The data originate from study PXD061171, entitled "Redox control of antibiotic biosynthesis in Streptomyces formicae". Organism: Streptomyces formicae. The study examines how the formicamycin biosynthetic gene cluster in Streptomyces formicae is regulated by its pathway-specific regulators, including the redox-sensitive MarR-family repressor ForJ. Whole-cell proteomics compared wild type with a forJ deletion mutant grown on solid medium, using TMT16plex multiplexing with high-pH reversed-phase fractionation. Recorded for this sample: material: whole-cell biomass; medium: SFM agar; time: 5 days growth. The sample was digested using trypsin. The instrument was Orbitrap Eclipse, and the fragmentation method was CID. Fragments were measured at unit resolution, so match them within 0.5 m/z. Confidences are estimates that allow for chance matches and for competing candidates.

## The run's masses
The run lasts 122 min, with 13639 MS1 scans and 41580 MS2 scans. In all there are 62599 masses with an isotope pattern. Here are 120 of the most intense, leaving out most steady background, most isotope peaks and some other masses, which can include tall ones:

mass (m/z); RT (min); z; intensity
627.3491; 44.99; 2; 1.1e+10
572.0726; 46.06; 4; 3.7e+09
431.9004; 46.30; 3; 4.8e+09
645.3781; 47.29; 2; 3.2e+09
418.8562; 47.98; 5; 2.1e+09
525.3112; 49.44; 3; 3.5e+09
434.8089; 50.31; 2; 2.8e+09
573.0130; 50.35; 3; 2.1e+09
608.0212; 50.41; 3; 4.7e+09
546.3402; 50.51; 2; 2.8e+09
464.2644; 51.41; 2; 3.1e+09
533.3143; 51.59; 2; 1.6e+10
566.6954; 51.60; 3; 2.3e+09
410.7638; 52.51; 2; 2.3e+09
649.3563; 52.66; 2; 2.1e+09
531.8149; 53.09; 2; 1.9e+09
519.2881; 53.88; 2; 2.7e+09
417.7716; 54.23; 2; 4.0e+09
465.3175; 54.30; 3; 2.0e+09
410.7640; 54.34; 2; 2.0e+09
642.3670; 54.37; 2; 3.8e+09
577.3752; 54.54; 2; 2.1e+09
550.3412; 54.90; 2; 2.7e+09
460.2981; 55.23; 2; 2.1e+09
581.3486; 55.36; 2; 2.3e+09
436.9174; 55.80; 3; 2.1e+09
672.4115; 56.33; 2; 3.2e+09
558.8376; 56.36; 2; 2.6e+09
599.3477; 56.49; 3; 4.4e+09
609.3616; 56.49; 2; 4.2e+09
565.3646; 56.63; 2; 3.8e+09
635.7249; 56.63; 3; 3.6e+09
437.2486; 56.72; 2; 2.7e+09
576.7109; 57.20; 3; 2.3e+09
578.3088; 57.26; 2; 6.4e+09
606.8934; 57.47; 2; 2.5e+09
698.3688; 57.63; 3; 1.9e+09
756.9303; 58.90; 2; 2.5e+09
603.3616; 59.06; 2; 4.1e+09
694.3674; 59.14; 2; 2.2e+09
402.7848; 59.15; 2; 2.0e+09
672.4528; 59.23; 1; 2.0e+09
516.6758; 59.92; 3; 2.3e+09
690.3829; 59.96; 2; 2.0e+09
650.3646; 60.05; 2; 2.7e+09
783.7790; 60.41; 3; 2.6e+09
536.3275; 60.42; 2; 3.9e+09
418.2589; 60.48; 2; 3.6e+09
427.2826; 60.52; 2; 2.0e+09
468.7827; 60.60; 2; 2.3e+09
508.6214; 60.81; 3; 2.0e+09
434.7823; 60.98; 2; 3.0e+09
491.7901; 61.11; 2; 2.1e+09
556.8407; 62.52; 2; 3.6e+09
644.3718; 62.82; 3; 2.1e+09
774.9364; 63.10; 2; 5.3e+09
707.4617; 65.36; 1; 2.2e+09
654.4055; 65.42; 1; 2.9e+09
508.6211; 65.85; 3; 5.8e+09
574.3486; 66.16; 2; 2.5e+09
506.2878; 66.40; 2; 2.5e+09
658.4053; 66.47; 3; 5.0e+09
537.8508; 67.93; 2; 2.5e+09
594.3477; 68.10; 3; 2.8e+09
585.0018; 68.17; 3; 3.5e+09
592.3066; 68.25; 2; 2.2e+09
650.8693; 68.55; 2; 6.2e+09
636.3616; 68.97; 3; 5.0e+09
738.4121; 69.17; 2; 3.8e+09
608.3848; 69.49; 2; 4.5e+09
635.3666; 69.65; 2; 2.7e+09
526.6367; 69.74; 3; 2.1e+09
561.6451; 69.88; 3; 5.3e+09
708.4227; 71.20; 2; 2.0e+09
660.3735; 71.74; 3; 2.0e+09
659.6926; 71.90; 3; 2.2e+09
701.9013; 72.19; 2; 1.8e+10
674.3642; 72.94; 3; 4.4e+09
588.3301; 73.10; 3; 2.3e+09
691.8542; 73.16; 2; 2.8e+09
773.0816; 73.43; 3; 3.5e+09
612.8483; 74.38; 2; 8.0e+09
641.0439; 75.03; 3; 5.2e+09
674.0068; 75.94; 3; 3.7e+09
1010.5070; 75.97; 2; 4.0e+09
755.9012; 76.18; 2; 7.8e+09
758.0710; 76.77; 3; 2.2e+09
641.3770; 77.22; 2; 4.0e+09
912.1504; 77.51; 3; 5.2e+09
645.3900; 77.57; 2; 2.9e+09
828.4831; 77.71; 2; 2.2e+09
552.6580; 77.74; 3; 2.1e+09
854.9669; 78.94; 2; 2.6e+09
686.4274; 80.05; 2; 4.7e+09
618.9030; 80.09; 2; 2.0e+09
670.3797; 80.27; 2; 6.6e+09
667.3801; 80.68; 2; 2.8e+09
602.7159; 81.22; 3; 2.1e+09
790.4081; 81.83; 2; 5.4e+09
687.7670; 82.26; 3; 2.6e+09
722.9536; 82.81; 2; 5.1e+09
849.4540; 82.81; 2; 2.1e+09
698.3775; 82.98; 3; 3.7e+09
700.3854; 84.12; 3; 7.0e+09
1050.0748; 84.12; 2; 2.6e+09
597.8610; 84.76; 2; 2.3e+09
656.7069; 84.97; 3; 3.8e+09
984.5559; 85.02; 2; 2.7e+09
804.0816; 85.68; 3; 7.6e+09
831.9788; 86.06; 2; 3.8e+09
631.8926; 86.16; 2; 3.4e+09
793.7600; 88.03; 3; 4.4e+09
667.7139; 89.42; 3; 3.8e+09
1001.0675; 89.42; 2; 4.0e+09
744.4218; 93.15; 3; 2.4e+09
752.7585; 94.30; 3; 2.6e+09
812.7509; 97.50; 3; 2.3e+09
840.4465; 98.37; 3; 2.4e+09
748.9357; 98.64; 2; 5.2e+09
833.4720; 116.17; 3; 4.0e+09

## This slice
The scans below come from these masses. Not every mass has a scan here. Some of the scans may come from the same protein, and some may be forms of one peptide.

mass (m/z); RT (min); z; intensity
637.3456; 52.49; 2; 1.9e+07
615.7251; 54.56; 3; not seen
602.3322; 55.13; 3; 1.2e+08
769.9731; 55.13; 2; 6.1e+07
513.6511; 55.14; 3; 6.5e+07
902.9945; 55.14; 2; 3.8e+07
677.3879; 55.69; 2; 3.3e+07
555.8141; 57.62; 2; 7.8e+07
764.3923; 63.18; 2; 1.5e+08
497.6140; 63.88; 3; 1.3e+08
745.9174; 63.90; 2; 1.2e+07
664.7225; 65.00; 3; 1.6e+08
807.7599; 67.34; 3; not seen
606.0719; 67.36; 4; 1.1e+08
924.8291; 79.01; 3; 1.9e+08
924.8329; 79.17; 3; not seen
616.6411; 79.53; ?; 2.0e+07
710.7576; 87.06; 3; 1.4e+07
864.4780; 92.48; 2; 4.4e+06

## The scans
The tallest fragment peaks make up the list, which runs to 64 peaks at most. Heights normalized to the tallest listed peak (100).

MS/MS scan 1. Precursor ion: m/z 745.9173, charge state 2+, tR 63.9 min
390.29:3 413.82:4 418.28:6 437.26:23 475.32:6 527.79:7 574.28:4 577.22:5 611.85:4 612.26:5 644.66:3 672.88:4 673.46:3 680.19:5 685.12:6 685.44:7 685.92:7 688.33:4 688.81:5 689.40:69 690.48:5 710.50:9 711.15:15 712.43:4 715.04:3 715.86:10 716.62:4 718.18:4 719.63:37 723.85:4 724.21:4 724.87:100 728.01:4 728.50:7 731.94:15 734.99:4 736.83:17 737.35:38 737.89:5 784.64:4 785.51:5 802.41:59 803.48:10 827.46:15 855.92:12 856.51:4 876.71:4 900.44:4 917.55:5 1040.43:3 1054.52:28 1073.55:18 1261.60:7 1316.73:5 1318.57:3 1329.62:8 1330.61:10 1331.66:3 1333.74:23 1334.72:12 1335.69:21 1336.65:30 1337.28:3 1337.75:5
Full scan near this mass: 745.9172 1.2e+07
Proposed peptides: {"(+304.21)-LGVDHIDVYR": "99%"}
Source protein: Aldo-keto reductase (KY5_2601, A0A291Q7E4)
Labelled peaks: 390.29 is a1+; 418.28 is b1+; 437.26 is y3+; 475.32 is b2+; 574.28 is b3+; 689.40 is b4+; 690.48 is b4+ M+1; 737.35 is precursor-H2O++; 802.41 is y6+; 803.48 is y6+ M+1; 900.44 is y7-NH3+; 917.55 is y7+; 1054.52 is b7+; 1073.55 is y9+; 1316.73 is b9+

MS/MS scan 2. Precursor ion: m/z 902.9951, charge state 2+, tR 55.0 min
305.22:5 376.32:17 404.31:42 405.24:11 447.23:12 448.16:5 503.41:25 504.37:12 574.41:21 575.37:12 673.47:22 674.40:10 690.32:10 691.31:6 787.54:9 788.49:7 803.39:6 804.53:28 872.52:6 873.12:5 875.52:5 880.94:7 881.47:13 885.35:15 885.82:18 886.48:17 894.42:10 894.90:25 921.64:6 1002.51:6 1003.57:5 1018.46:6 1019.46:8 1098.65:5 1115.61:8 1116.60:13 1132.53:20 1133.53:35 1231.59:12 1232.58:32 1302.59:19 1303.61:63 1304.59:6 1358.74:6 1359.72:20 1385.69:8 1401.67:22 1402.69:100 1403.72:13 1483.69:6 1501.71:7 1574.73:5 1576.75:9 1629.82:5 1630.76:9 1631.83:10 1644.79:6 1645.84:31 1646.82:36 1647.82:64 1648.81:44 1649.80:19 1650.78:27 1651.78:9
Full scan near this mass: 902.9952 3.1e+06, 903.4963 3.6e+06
Proposed peptides: {"(+304.21)-VVAVNNTINESGQR": "99%"}
Source protein: Serine protease (KY5_7358c, A0A291QLI5)
Labelled peaks: 376.32 is a1+; 404.31 is b1+; 405.24 is b1+ M+1; 447.23 is y4+; 503.41 is b2+; 574.41 is b3+; 673.47 is b4+; 674.40 is b4+ M+1; 690.32 is y6+; 787.54 is b5+; 803.39 is y7+; 886.48 is y8-H2O+; 1002.51 is b7+; 1003.57 is b7+ M+1; 1018.46 is y9+; 1098.65 is b8-NH3+; 1132.53 is y10+; 1231.59 is y11+; 1302.59 is y12+; 1358.74 is b10+; 1401.67 is y13+; 1630.76 is b13+; 1631.83 is b13+ M+1

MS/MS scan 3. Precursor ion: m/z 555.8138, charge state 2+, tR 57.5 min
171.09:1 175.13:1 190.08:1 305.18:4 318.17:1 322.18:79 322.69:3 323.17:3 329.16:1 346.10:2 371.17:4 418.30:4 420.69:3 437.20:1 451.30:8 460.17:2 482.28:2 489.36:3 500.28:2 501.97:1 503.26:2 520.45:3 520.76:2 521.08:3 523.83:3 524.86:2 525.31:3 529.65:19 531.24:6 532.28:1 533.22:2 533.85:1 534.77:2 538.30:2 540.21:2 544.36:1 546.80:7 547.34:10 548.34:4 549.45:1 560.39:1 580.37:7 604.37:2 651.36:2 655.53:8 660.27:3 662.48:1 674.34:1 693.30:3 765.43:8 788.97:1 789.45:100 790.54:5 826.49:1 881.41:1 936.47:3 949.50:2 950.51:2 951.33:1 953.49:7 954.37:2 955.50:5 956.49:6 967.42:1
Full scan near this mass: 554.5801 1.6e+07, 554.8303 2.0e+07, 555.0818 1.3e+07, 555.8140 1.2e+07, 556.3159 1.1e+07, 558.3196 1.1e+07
Proposed peptides: {"(+304.21)-LAANDFR": "95%"}
Source protein: Aldo-keto reductase (KY5_2601, A0A291Q7E4)
Labelled peaks: 305.18 is y2-NH3+; 322.18 is y2+; 418.30 is b1+; 489.36 is b2+; 533.22 is y4-H2O+; 546.80 is precursor-H2O++; 693.30 is y6+; 789.45 is b5+; 790.54 is b5+ M+1; 936.47 is b6+

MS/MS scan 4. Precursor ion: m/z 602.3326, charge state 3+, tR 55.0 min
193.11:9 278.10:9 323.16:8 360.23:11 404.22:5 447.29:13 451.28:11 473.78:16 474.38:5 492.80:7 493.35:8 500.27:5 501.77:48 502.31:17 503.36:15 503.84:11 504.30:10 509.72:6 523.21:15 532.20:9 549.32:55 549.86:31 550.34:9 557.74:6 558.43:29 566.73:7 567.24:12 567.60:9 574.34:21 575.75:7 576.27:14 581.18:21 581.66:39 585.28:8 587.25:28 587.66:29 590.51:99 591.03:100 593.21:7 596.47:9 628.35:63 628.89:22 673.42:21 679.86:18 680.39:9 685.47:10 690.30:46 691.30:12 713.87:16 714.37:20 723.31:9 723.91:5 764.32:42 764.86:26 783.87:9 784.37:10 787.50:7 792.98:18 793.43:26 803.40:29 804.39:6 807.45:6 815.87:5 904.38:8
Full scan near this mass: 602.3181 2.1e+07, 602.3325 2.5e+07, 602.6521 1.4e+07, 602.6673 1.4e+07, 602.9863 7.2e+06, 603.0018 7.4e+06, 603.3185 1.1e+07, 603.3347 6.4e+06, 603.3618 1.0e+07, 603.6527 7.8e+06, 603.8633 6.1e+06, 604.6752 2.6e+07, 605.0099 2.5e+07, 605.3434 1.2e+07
The same neutral mass as scan 2, in a different charge state and at about the same time. Shared peaks include that scan's b1+, b3+, b4+, b5+, y4+, y6+ and y7+.
Proposed peptides: {"(+304.21)-VVAVNNTINESGQR": "99%"}
Source protein: Serine protease (KY5_7358c, A0A291QLI5)
Labelled peaks: 360.23 is y3+; 404.22 is b1+; 447.29 is y4+; 492.80 is b7-H2O++; 501.77 is b7++; 509.72 is y9++; 549.32 is b8-H2O++; 557.74 is y10-H2O++; 567.24 is y10++; 574.34 is b3+; 576.27 is y5+; 596.47 is precursor-H2O+++; 673.42 is b4+; 679.86 is b10++; 690.30 is y6+; 691.30 is y6+ M+1; 723.31 is b11++; 787.50 is b5+; 803.40 is y7+; 804.39 is y7+ M+1; 815.87 is b13++; 904.38 is y8+

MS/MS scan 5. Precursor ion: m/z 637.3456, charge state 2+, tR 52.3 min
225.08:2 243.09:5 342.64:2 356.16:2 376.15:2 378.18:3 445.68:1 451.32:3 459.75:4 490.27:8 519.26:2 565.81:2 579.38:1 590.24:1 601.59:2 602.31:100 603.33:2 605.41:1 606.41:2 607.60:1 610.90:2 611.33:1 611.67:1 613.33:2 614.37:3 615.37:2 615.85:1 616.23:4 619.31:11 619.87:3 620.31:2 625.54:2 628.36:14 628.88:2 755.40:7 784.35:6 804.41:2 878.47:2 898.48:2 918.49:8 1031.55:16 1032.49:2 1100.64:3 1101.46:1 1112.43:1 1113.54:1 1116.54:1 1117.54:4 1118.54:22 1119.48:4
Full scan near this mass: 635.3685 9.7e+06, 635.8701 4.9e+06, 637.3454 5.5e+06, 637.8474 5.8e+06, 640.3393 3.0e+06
Proposed peptides: {"(+304.21)-ANPPAYLSH": "99%"}
Source protein: Putative secreted protein (KY5_1800c, A0A291Q5K5)
Labelled peaks: 225.08 is y2-H2O+; 243.09 is y2+; 356.16 is y3+; 490.27 is b2+; 519.26 is y4+; 628.36 is precursor-H2O++; 755.40 is b5+; 784.35 is y7+; 918.49 is b6+; 1031.55 is b7+; 1032.49 is b7+ M+1; 1100.64 is b8-H2O+; 1101.46 is b8-H2O+ M+1; 1118.54 is b8+; 1119.48 is b8+ M+1

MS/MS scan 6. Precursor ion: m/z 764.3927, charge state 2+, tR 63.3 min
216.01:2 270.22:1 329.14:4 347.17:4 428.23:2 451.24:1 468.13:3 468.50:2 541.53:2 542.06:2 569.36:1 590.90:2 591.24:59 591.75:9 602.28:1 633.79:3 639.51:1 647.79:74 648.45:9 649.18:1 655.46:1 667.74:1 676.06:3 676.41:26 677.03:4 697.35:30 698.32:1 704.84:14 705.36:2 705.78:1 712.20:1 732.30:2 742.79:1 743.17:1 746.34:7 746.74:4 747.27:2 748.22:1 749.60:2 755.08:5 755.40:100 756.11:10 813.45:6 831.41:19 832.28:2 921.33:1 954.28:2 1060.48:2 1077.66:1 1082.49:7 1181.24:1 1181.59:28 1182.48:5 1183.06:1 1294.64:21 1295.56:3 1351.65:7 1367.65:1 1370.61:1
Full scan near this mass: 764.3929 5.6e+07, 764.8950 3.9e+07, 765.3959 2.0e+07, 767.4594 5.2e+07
Proposed peptides: {"(+304.21)-YTQPC(+57.02)QVIGGT": "99%"}
Source protein: Serine protease (KY5_7358c, A0A291QLI5)
Labelled peaks: 329.14 is y4-H2O+; 347.17 is y4+; 468.13 is b1+; 697.35 is b3+; 698.32 is b3+ M+1; 755.40 is precursor-H2O++; 756.11 is precursor-NH3++; 813.45 is y8-H2O+; 831.41 is y8+; 832.28 is y8+ M+1; 1082.49 is b6+; 1181.59 is b7+; 1182.48 is b7+ M+1; 1294.64 is b8+; 1295.56 is b8+ M+1; 1351.65 is b9+

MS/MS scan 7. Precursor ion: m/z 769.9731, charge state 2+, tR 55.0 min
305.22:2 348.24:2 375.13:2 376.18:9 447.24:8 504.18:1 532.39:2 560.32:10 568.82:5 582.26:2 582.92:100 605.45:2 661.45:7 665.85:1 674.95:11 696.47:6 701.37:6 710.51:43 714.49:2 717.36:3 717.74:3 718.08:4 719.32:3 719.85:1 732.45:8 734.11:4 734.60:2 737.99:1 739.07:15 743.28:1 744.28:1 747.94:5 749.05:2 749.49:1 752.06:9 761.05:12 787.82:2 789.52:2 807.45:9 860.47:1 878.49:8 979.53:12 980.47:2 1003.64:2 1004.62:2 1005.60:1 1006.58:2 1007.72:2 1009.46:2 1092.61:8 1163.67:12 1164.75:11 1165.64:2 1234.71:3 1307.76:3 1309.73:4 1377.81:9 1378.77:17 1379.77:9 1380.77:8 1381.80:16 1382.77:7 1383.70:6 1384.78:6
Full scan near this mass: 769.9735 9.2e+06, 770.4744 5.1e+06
Proposed peptides: {"(+304.21)-AALTAK(+304.21)PSAT": "99%"}
Source protein: Uncharacterized protein (KY5_3090, A0A291Q967)
Labelled peaks: 348.24 is a1+; 375.13 is y4+; 376.18 is b1+; 447.24 is b2+; 532.39 is a3+; 560.32 is b3+; 661.45 is b4+; 674.95 is b8++; 710.51 is b9++; 714.49 is b5-H2O+; 732.45 is b5+; 761.05 is precursor-H2O++; 789.52 is y5-H2O+; 807.45 is y5+; 860.47 is y6-H2O+; 878.49 is y6+; 979.53 is y7+; 980.47 is y7+ M+1; 1092.61 is y8+; 1163.67 is y9+; 1164.75 is b6+; 1165.64 is b6+ M+1

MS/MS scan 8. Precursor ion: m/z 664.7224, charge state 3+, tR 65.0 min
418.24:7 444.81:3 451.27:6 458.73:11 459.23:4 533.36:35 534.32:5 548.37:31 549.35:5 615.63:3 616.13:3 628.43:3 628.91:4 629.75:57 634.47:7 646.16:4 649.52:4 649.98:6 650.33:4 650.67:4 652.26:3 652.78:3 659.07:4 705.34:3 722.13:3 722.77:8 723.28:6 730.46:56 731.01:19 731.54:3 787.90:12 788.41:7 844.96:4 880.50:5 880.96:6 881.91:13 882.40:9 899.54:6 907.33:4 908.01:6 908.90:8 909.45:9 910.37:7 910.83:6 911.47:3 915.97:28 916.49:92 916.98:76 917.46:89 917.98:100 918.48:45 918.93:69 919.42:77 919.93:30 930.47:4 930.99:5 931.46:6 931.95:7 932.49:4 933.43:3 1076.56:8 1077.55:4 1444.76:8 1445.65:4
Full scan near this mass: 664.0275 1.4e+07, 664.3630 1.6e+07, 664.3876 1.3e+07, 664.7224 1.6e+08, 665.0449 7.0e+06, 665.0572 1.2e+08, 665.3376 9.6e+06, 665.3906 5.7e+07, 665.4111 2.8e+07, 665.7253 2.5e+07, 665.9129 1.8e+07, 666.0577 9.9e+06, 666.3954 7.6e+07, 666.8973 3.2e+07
Proposed peptides: {"(+304.21)-IDLNRPGC(+57.02)TLPK(+304.21)": "99%"}
Source protein: Serine protease (KY5_7358c, A0A291QLI5)
Labelled peaks: 418.24 is b1+; 451.27 is y1+; 458.73 is b5++; 533.36 is b2+; 534.32 is b2+ M+1; 548.37 is y2+; 549.35 is y2+ M+1; 628.43 is b3-H2O+; 730.46 is y10++; 787.90 is y11++; 899.54 is b5-NH3+; 916.49 is b5+; 1076.56 is y7+; 1077.55 is y7+ M+1; 1444.76 is b10+; 1445.65 is b10+ M+1

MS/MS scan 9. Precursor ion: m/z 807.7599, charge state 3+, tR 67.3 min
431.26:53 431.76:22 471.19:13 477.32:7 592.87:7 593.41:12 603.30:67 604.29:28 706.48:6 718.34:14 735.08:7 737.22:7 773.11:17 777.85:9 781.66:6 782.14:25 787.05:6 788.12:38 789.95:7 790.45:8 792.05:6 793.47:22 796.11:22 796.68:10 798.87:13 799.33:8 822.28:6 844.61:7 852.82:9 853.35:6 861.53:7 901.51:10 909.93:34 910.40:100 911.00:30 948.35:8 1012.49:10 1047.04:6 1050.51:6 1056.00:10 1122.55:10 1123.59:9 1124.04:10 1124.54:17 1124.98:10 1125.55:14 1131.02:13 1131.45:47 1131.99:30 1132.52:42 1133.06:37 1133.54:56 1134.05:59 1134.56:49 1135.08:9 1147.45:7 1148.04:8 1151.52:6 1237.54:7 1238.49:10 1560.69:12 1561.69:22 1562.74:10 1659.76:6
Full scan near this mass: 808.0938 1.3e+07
Proposed peptides: {"(+304.21)-TALRDPLLSTTTEDGFSHR": "99%"}
Source protein: HTH domain of SpoOJ/ParA/ParB/repB family protein (KY5_1692, A0A291Q4K7)
Labelled peaks: 431.26 is b5++; 477.32 is b2+; 592.87 is b8++; 603.30 is y5+; 604.29 is y5+ M+1; 718.34 is y6+; 788.12 is b12++; 852.82 is b13++; 861.53 is b5+; 910.40 is b14++; 948.35 is y8+; 1012.49 is b16++; 1056.00 is b17++; 1124.54 is b18++; 1237.54 is y11+; 1560.69 is y14+

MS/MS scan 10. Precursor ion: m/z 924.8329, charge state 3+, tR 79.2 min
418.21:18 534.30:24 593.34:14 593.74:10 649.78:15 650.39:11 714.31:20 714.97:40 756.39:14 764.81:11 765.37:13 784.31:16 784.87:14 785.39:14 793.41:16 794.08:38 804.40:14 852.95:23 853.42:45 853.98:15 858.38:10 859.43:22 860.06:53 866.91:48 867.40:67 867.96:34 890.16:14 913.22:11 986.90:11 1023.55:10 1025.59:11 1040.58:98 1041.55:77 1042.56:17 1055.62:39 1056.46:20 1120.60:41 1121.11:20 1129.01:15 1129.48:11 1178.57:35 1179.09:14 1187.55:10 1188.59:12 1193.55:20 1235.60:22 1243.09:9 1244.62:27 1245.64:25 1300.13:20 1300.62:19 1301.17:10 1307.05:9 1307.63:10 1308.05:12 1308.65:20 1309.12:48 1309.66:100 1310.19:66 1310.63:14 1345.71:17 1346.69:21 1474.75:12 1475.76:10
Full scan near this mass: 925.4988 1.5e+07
Proposed peptides: {"(+304.21)-LVLSNGHC(+57.02)LETGFPSAGQVIVNR": "99%"}
Source protein: Serine protease (KY5_7358c, A0A291QLI5)
Labelled peaks: 418.21 is b1+; 593.34 is b8++; 649.78 is b9++; 714.31 is b10++; 765.37 is b11++; 793.41 is b12++; 867.40 is b13++; 1025.59 is b7+; 1040.58 is y10+; 1041.55 is y10+ M+1; 1129.01 is y21++; 1178.57 is y22++; 1187.55 is y11+; 1193.55 is b20++; 1243.09 is b21++; 1244.62 is y12+; 1245.64 is y12+ M+1; 1300.13 is b22++; 1345.71 is y13+; 1474.75 is y14+; 1475.76 is y14+ M+1

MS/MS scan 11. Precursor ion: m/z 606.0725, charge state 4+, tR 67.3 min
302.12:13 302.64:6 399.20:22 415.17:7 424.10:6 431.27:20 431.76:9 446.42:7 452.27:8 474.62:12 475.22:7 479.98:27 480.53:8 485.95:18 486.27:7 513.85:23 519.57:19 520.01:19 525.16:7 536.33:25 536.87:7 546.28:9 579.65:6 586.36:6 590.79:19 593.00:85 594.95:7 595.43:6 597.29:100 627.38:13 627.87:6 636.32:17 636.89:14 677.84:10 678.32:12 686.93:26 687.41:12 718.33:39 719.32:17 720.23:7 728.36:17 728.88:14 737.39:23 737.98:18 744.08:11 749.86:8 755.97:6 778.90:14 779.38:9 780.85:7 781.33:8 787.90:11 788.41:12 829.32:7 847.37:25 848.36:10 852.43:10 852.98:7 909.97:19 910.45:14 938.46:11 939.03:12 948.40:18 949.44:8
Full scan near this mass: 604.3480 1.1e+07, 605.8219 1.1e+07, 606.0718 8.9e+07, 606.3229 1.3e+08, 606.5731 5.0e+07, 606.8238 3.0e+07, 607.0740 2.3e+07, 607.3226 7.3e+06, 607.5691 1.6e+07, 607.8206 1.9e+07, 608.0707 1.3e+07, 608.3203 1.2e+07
Same neutral mass as scan 9, at another charge and at about the same time. Recurring here: that scan's b5++, b8++, b12++, b13++, b14++, y6+ and y8+.
Proposed peptides: {"(+304.21)-TALRDPLLSTTTEDGFSHR": "99%"}
Source protein: HTH domain of SpoOJ/ParA/ParB/repB family protein (KY5_1692, A0A291Q4K7)
Labelled peaks: 302.12 is y5++; 399.20 is y3+; 431.27 is b5++; 479.98 is b6++; 525.16 is y9++; 536.33 is b7++; 546.28 is y4+; 586.36 is y5-NH3+; 593.00 is b8++; 627.38 is b9-H2O++; 636.32 is b9++; 686.93 is b10++; 718.33 is y6+; 719.32 is y6+ M+1; 737.39 is b11++; 778.90 is b12-H2O++; 780.85 is y14++; 788.41 is b12++; 847.37 is y7+; 848.36 is y7+ M+1; 852.43 is b13++; 909.97 is b14++; 938.46 is b15++; 948.40 is y8+; 949.44 is y8+ M+1

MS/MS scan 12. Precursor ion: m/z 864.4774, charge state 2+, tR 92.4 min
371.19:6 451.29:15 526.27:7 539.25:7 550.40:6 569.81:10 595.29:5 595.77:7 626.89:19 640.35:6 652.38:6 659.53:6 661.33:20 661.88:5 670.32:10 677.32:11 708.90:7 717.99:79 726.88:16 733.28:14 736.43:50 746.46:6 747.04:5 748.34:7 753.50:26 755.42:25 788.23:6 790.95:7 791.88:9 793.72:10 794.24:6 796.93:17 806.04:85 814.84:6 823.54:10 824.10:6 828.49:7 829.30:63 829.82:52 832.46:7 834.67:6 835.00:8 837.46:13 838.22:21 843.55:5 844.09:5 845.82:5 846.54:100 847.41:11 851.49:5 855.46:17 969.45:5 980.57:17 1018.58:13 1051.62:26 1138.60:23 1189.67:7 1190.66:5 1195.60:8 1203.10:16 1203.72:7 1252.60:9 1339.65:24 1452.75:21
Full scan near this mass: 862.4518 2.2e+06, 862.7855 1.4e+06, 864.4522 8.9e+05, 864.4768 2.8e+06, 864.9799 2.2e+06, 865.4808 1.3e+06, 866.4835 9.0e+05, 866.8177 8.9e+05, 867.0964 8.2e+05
Proposed peptides: {"(+304.21)-SFTLLNASGGSLGTV": "99%"}
Source protein: Serine protease (KY5_7358c, A0A291QLI5)
Labelled peaks: 371.19 is y4-H2O+; 539.25 is b2+; 640.35 is b3+; 677.32 is y8+; 748.34 is y9+; 753.50 is b4+; 855.46 is precursor-H2O++; 980.57 is b6+; 1051.62 is b7+; 1138.60 is b8+; 1189.67 is y13+; 1190.66 is y13+ M+1; 1195.60 is b9+; 1252.60 is b10+; 1339.65 is b11+; 1452.75 is b12+

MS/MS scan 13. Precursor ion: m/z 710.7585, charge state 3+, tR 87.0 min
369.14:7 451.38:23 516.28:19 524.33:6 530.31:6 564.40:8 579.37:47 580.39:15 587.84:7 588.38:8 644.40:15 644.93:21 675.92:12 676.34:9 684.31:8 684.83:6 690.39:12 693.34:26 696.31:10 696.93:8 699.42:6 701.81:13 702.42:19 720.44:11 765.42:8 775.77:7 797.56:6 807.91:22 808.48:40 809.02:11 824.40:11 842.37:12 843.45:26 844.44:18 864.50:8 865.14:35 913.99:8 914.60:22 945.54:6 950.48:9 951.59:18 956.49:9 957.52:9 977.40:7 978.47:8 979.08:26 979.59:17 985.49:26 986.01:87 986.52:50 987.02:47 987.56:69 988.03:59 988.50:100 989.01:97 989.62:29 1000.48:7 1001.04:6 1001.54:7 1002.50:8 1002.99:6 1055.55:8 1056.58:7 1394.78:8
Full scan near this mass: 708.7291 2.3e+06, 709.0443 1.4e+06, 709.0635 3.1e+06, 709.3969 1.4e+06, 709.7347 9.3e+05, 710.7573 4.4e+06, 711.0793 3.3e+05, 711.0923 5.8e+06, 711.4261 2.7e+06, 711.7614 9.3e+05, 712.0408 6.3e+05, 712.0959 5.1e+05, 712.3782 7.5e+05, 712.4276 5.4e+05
Proposed peptides: {"(+304.21)-LYRPQIVLPTELVER": "99%"}
Source protein: LacI-family transcriptional regulatory protein (KY5_2939c, A0A291Q8Z0)
Labelled peaks: 369.14 is b3++; 516.28 is y4+; 587.84 is b7++; 644.40 is b8++; 693.34 is b9++; 720.44 is b3-NH3+; 775.77 is y13++; 808.48 is b11++; 843.45 is y7+; 844.44 is y7+ M+1; 864.50 is b12++; 913.99 is b13++; 945.54 is b5-NH3+; 956.49 is y8+; 978.47 is b14++; 1055.55 is y9+

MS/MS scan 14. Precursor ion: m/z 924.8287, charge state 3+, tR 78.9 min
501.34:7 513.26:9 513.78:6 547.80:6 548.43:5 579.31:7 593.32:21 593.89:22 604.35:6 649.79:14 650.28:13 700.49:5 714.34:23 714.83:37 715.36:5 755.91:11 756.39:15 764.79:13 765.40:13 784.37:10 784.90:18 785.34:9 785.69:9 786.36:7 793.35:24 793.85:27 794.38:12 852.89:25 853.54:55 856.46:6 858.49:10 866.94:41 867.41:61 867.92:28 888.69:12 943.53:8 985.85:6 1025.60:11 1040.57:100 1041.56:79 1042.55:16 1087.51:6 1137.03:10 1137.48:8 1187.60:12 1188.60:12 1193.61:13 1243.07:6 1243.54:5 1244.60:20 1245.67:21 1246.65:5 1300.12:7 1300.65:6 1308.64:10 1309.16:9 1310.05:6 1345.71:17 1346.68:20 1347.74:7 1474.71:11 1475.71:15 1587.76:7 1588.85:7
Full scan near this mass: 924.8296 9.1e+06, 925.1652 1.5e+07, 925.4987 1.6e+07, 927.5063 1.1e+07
Same precursor as scan 10 and at about the same time. Recurring here: scan 10's b12++, b13++, b20++, y10+, y11+, y12+, y13+ and y14+.
Proposed peptides: {"(+304.21)-LVLSNGHC(+57.02)LETGFPSAGQVIVNR": "99%"}
Source protein: Serine protease (KY5_7358c, A0A291QLI5)
Labelled peaks: 501.34 is y4+; 513.26 is b7++; 593.32 is b8++; 649.79 is b9++; 714.83 is b10++; 755.91 is b11-H2O++; 764.79 is b11++; 784.37 is b12-H2O++; 793.85 is b12++; 856.46 is y8+; 867.41 is b13++; 888.69 is b6+; 943.53 is y9+; 1025.60 is b7+; 1040.57 is y10+; 1041.56 is y10+ M+1; 1137.03 is b19++; 1187.60 is y11+; 1193.61 is b20++; 1244.60 is y12+; 1345.71 is y13+; 1474.71 is y14+; 1587.76 is y15+; 1588.85 is y15+ M+1

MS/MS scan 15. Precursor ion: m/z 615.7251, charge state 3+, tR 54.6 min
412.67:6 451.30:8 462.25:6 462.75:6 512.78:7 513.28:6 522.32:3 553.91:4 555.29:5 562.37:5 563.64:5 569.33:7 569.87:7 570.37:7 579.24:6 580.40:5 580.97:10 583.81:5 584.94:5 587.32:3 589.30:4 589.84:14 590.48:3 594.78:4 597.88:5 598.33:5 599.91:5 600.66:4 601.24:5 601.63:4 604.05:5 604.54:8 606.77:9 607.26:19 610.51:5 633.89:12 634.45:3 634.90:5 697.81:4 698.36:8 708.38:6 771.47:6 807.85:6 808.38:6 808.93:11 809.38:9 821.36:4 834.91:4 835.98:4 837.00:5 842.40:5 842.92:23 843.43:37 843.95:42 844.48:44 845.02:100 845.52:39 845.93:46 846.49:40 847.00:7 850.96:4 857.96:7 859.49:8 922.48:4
Proposed peptides: {"(+304.21)-SK(+304.21)VTLEQK(+304.21)": "65%"}
Source protein: Uncharacterized protein (KY5_3090, A0A291Q967), if the peptide is right
Labelled peaks: 451.30 is y1+; 633.89 is b6++; 708.38 is y3+; 922.48 is y5+

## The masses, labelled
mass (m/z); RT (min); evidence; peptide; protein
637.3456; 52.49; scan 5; (+304.21)-ANPPAYLSH; Putative secreted protein (A0A291Q5K5)
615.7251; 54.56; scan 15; (+304.21)-SK(+304.21)VTLEQK(+304.21) (uncertain); Uncharacterized protein (A0A291Q967), if the peptide is right
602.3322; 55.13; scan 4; (+304.21)-VVAVNNTINESGQR; Serine protease (A0A291QLI5)
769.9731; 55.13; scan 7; (+304.21)-AALTAK(+304.21)PSAT; Uncharacterized protein (A0A291Q967)
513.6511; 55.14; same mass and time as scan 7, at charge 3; (+304.21)-AALTAK(+304.21)PSAT; Uncharacterized protein (A0A291Q967)
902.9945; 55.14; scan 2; (+304.21)-VVAVNNTINESGQR; Serine protease (A0A291QLI5)
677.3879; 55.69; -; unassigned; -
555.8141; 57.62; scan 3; (+304.21)-LAANDFR; Aldo-keto reductase (A0A291Q7E4)
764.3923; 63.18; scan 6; (+304.21)-YTQPC(+57.02)QVIGGT; Serine protease (A0A291QLI5)
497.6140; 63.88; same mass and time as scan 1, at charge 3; (+304.21)-LGVDHIDVYR; Aldo-keto reductase (A0A291Q7E4)
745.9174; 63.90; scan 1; (+304.21)-LGVDHIDVYR; Aldo-keto reductase (A0A291Q7E4)
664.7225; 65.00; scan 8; (+304.21)-IDLNRPGC(+57.02)TLPK(+304.21); Serine protease (A0A291QLI5)
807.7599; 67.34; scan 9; (+304.21)-TALRDPLLSTTTEDGFSHR; HTH domain of SpoOJ/ParA/ParB/repB family protein (A0A291Q4K7)
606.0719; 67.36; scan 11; (+304.21)-TALRDPLLSTTTEDGFSHR; HTH domain of SpoOJ/ParA/ParB/repB family protein (A0A291Q4K7)
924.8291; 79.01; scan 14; (+304.21)-LVLSNGHC(+57.02)LETGFPSAGQVIVNR; Serine protease (A0A291QLI5)
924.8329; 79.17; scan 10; (+304.21)-LVLSNGHC(+57.02)LETGFPSAGQVIVNR; Serine protease (A0A291QLI5)
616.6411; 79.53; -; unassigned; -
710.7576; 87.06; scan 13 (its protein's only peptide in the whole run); (+304.21)-LYRPQIVLPTELVER; LacI-family transcriptional regulatory protein (A0A291Q8Z0) (rests on one peptide)
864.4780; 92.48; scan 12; (+304.21)-SFTLLNASGGSLGTV; Serine protease (A0A291QLI5)

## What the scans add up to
- Scans 1 and 3: 2 peptides of Aldo-keto reductase (KY5_2601, A0A291Q7E4). These scans cover residues 117-126 and 224-230 of its 338 residues.
- Scans 2, 4, 6, 8, 10, 12 and 14: 5 peptides of Serine protease (KY5_7358c, A0A291QLI5). These scans cover residues 82-104, 109-123, 207-217, 230-243 and 283-294 of its 308 residues.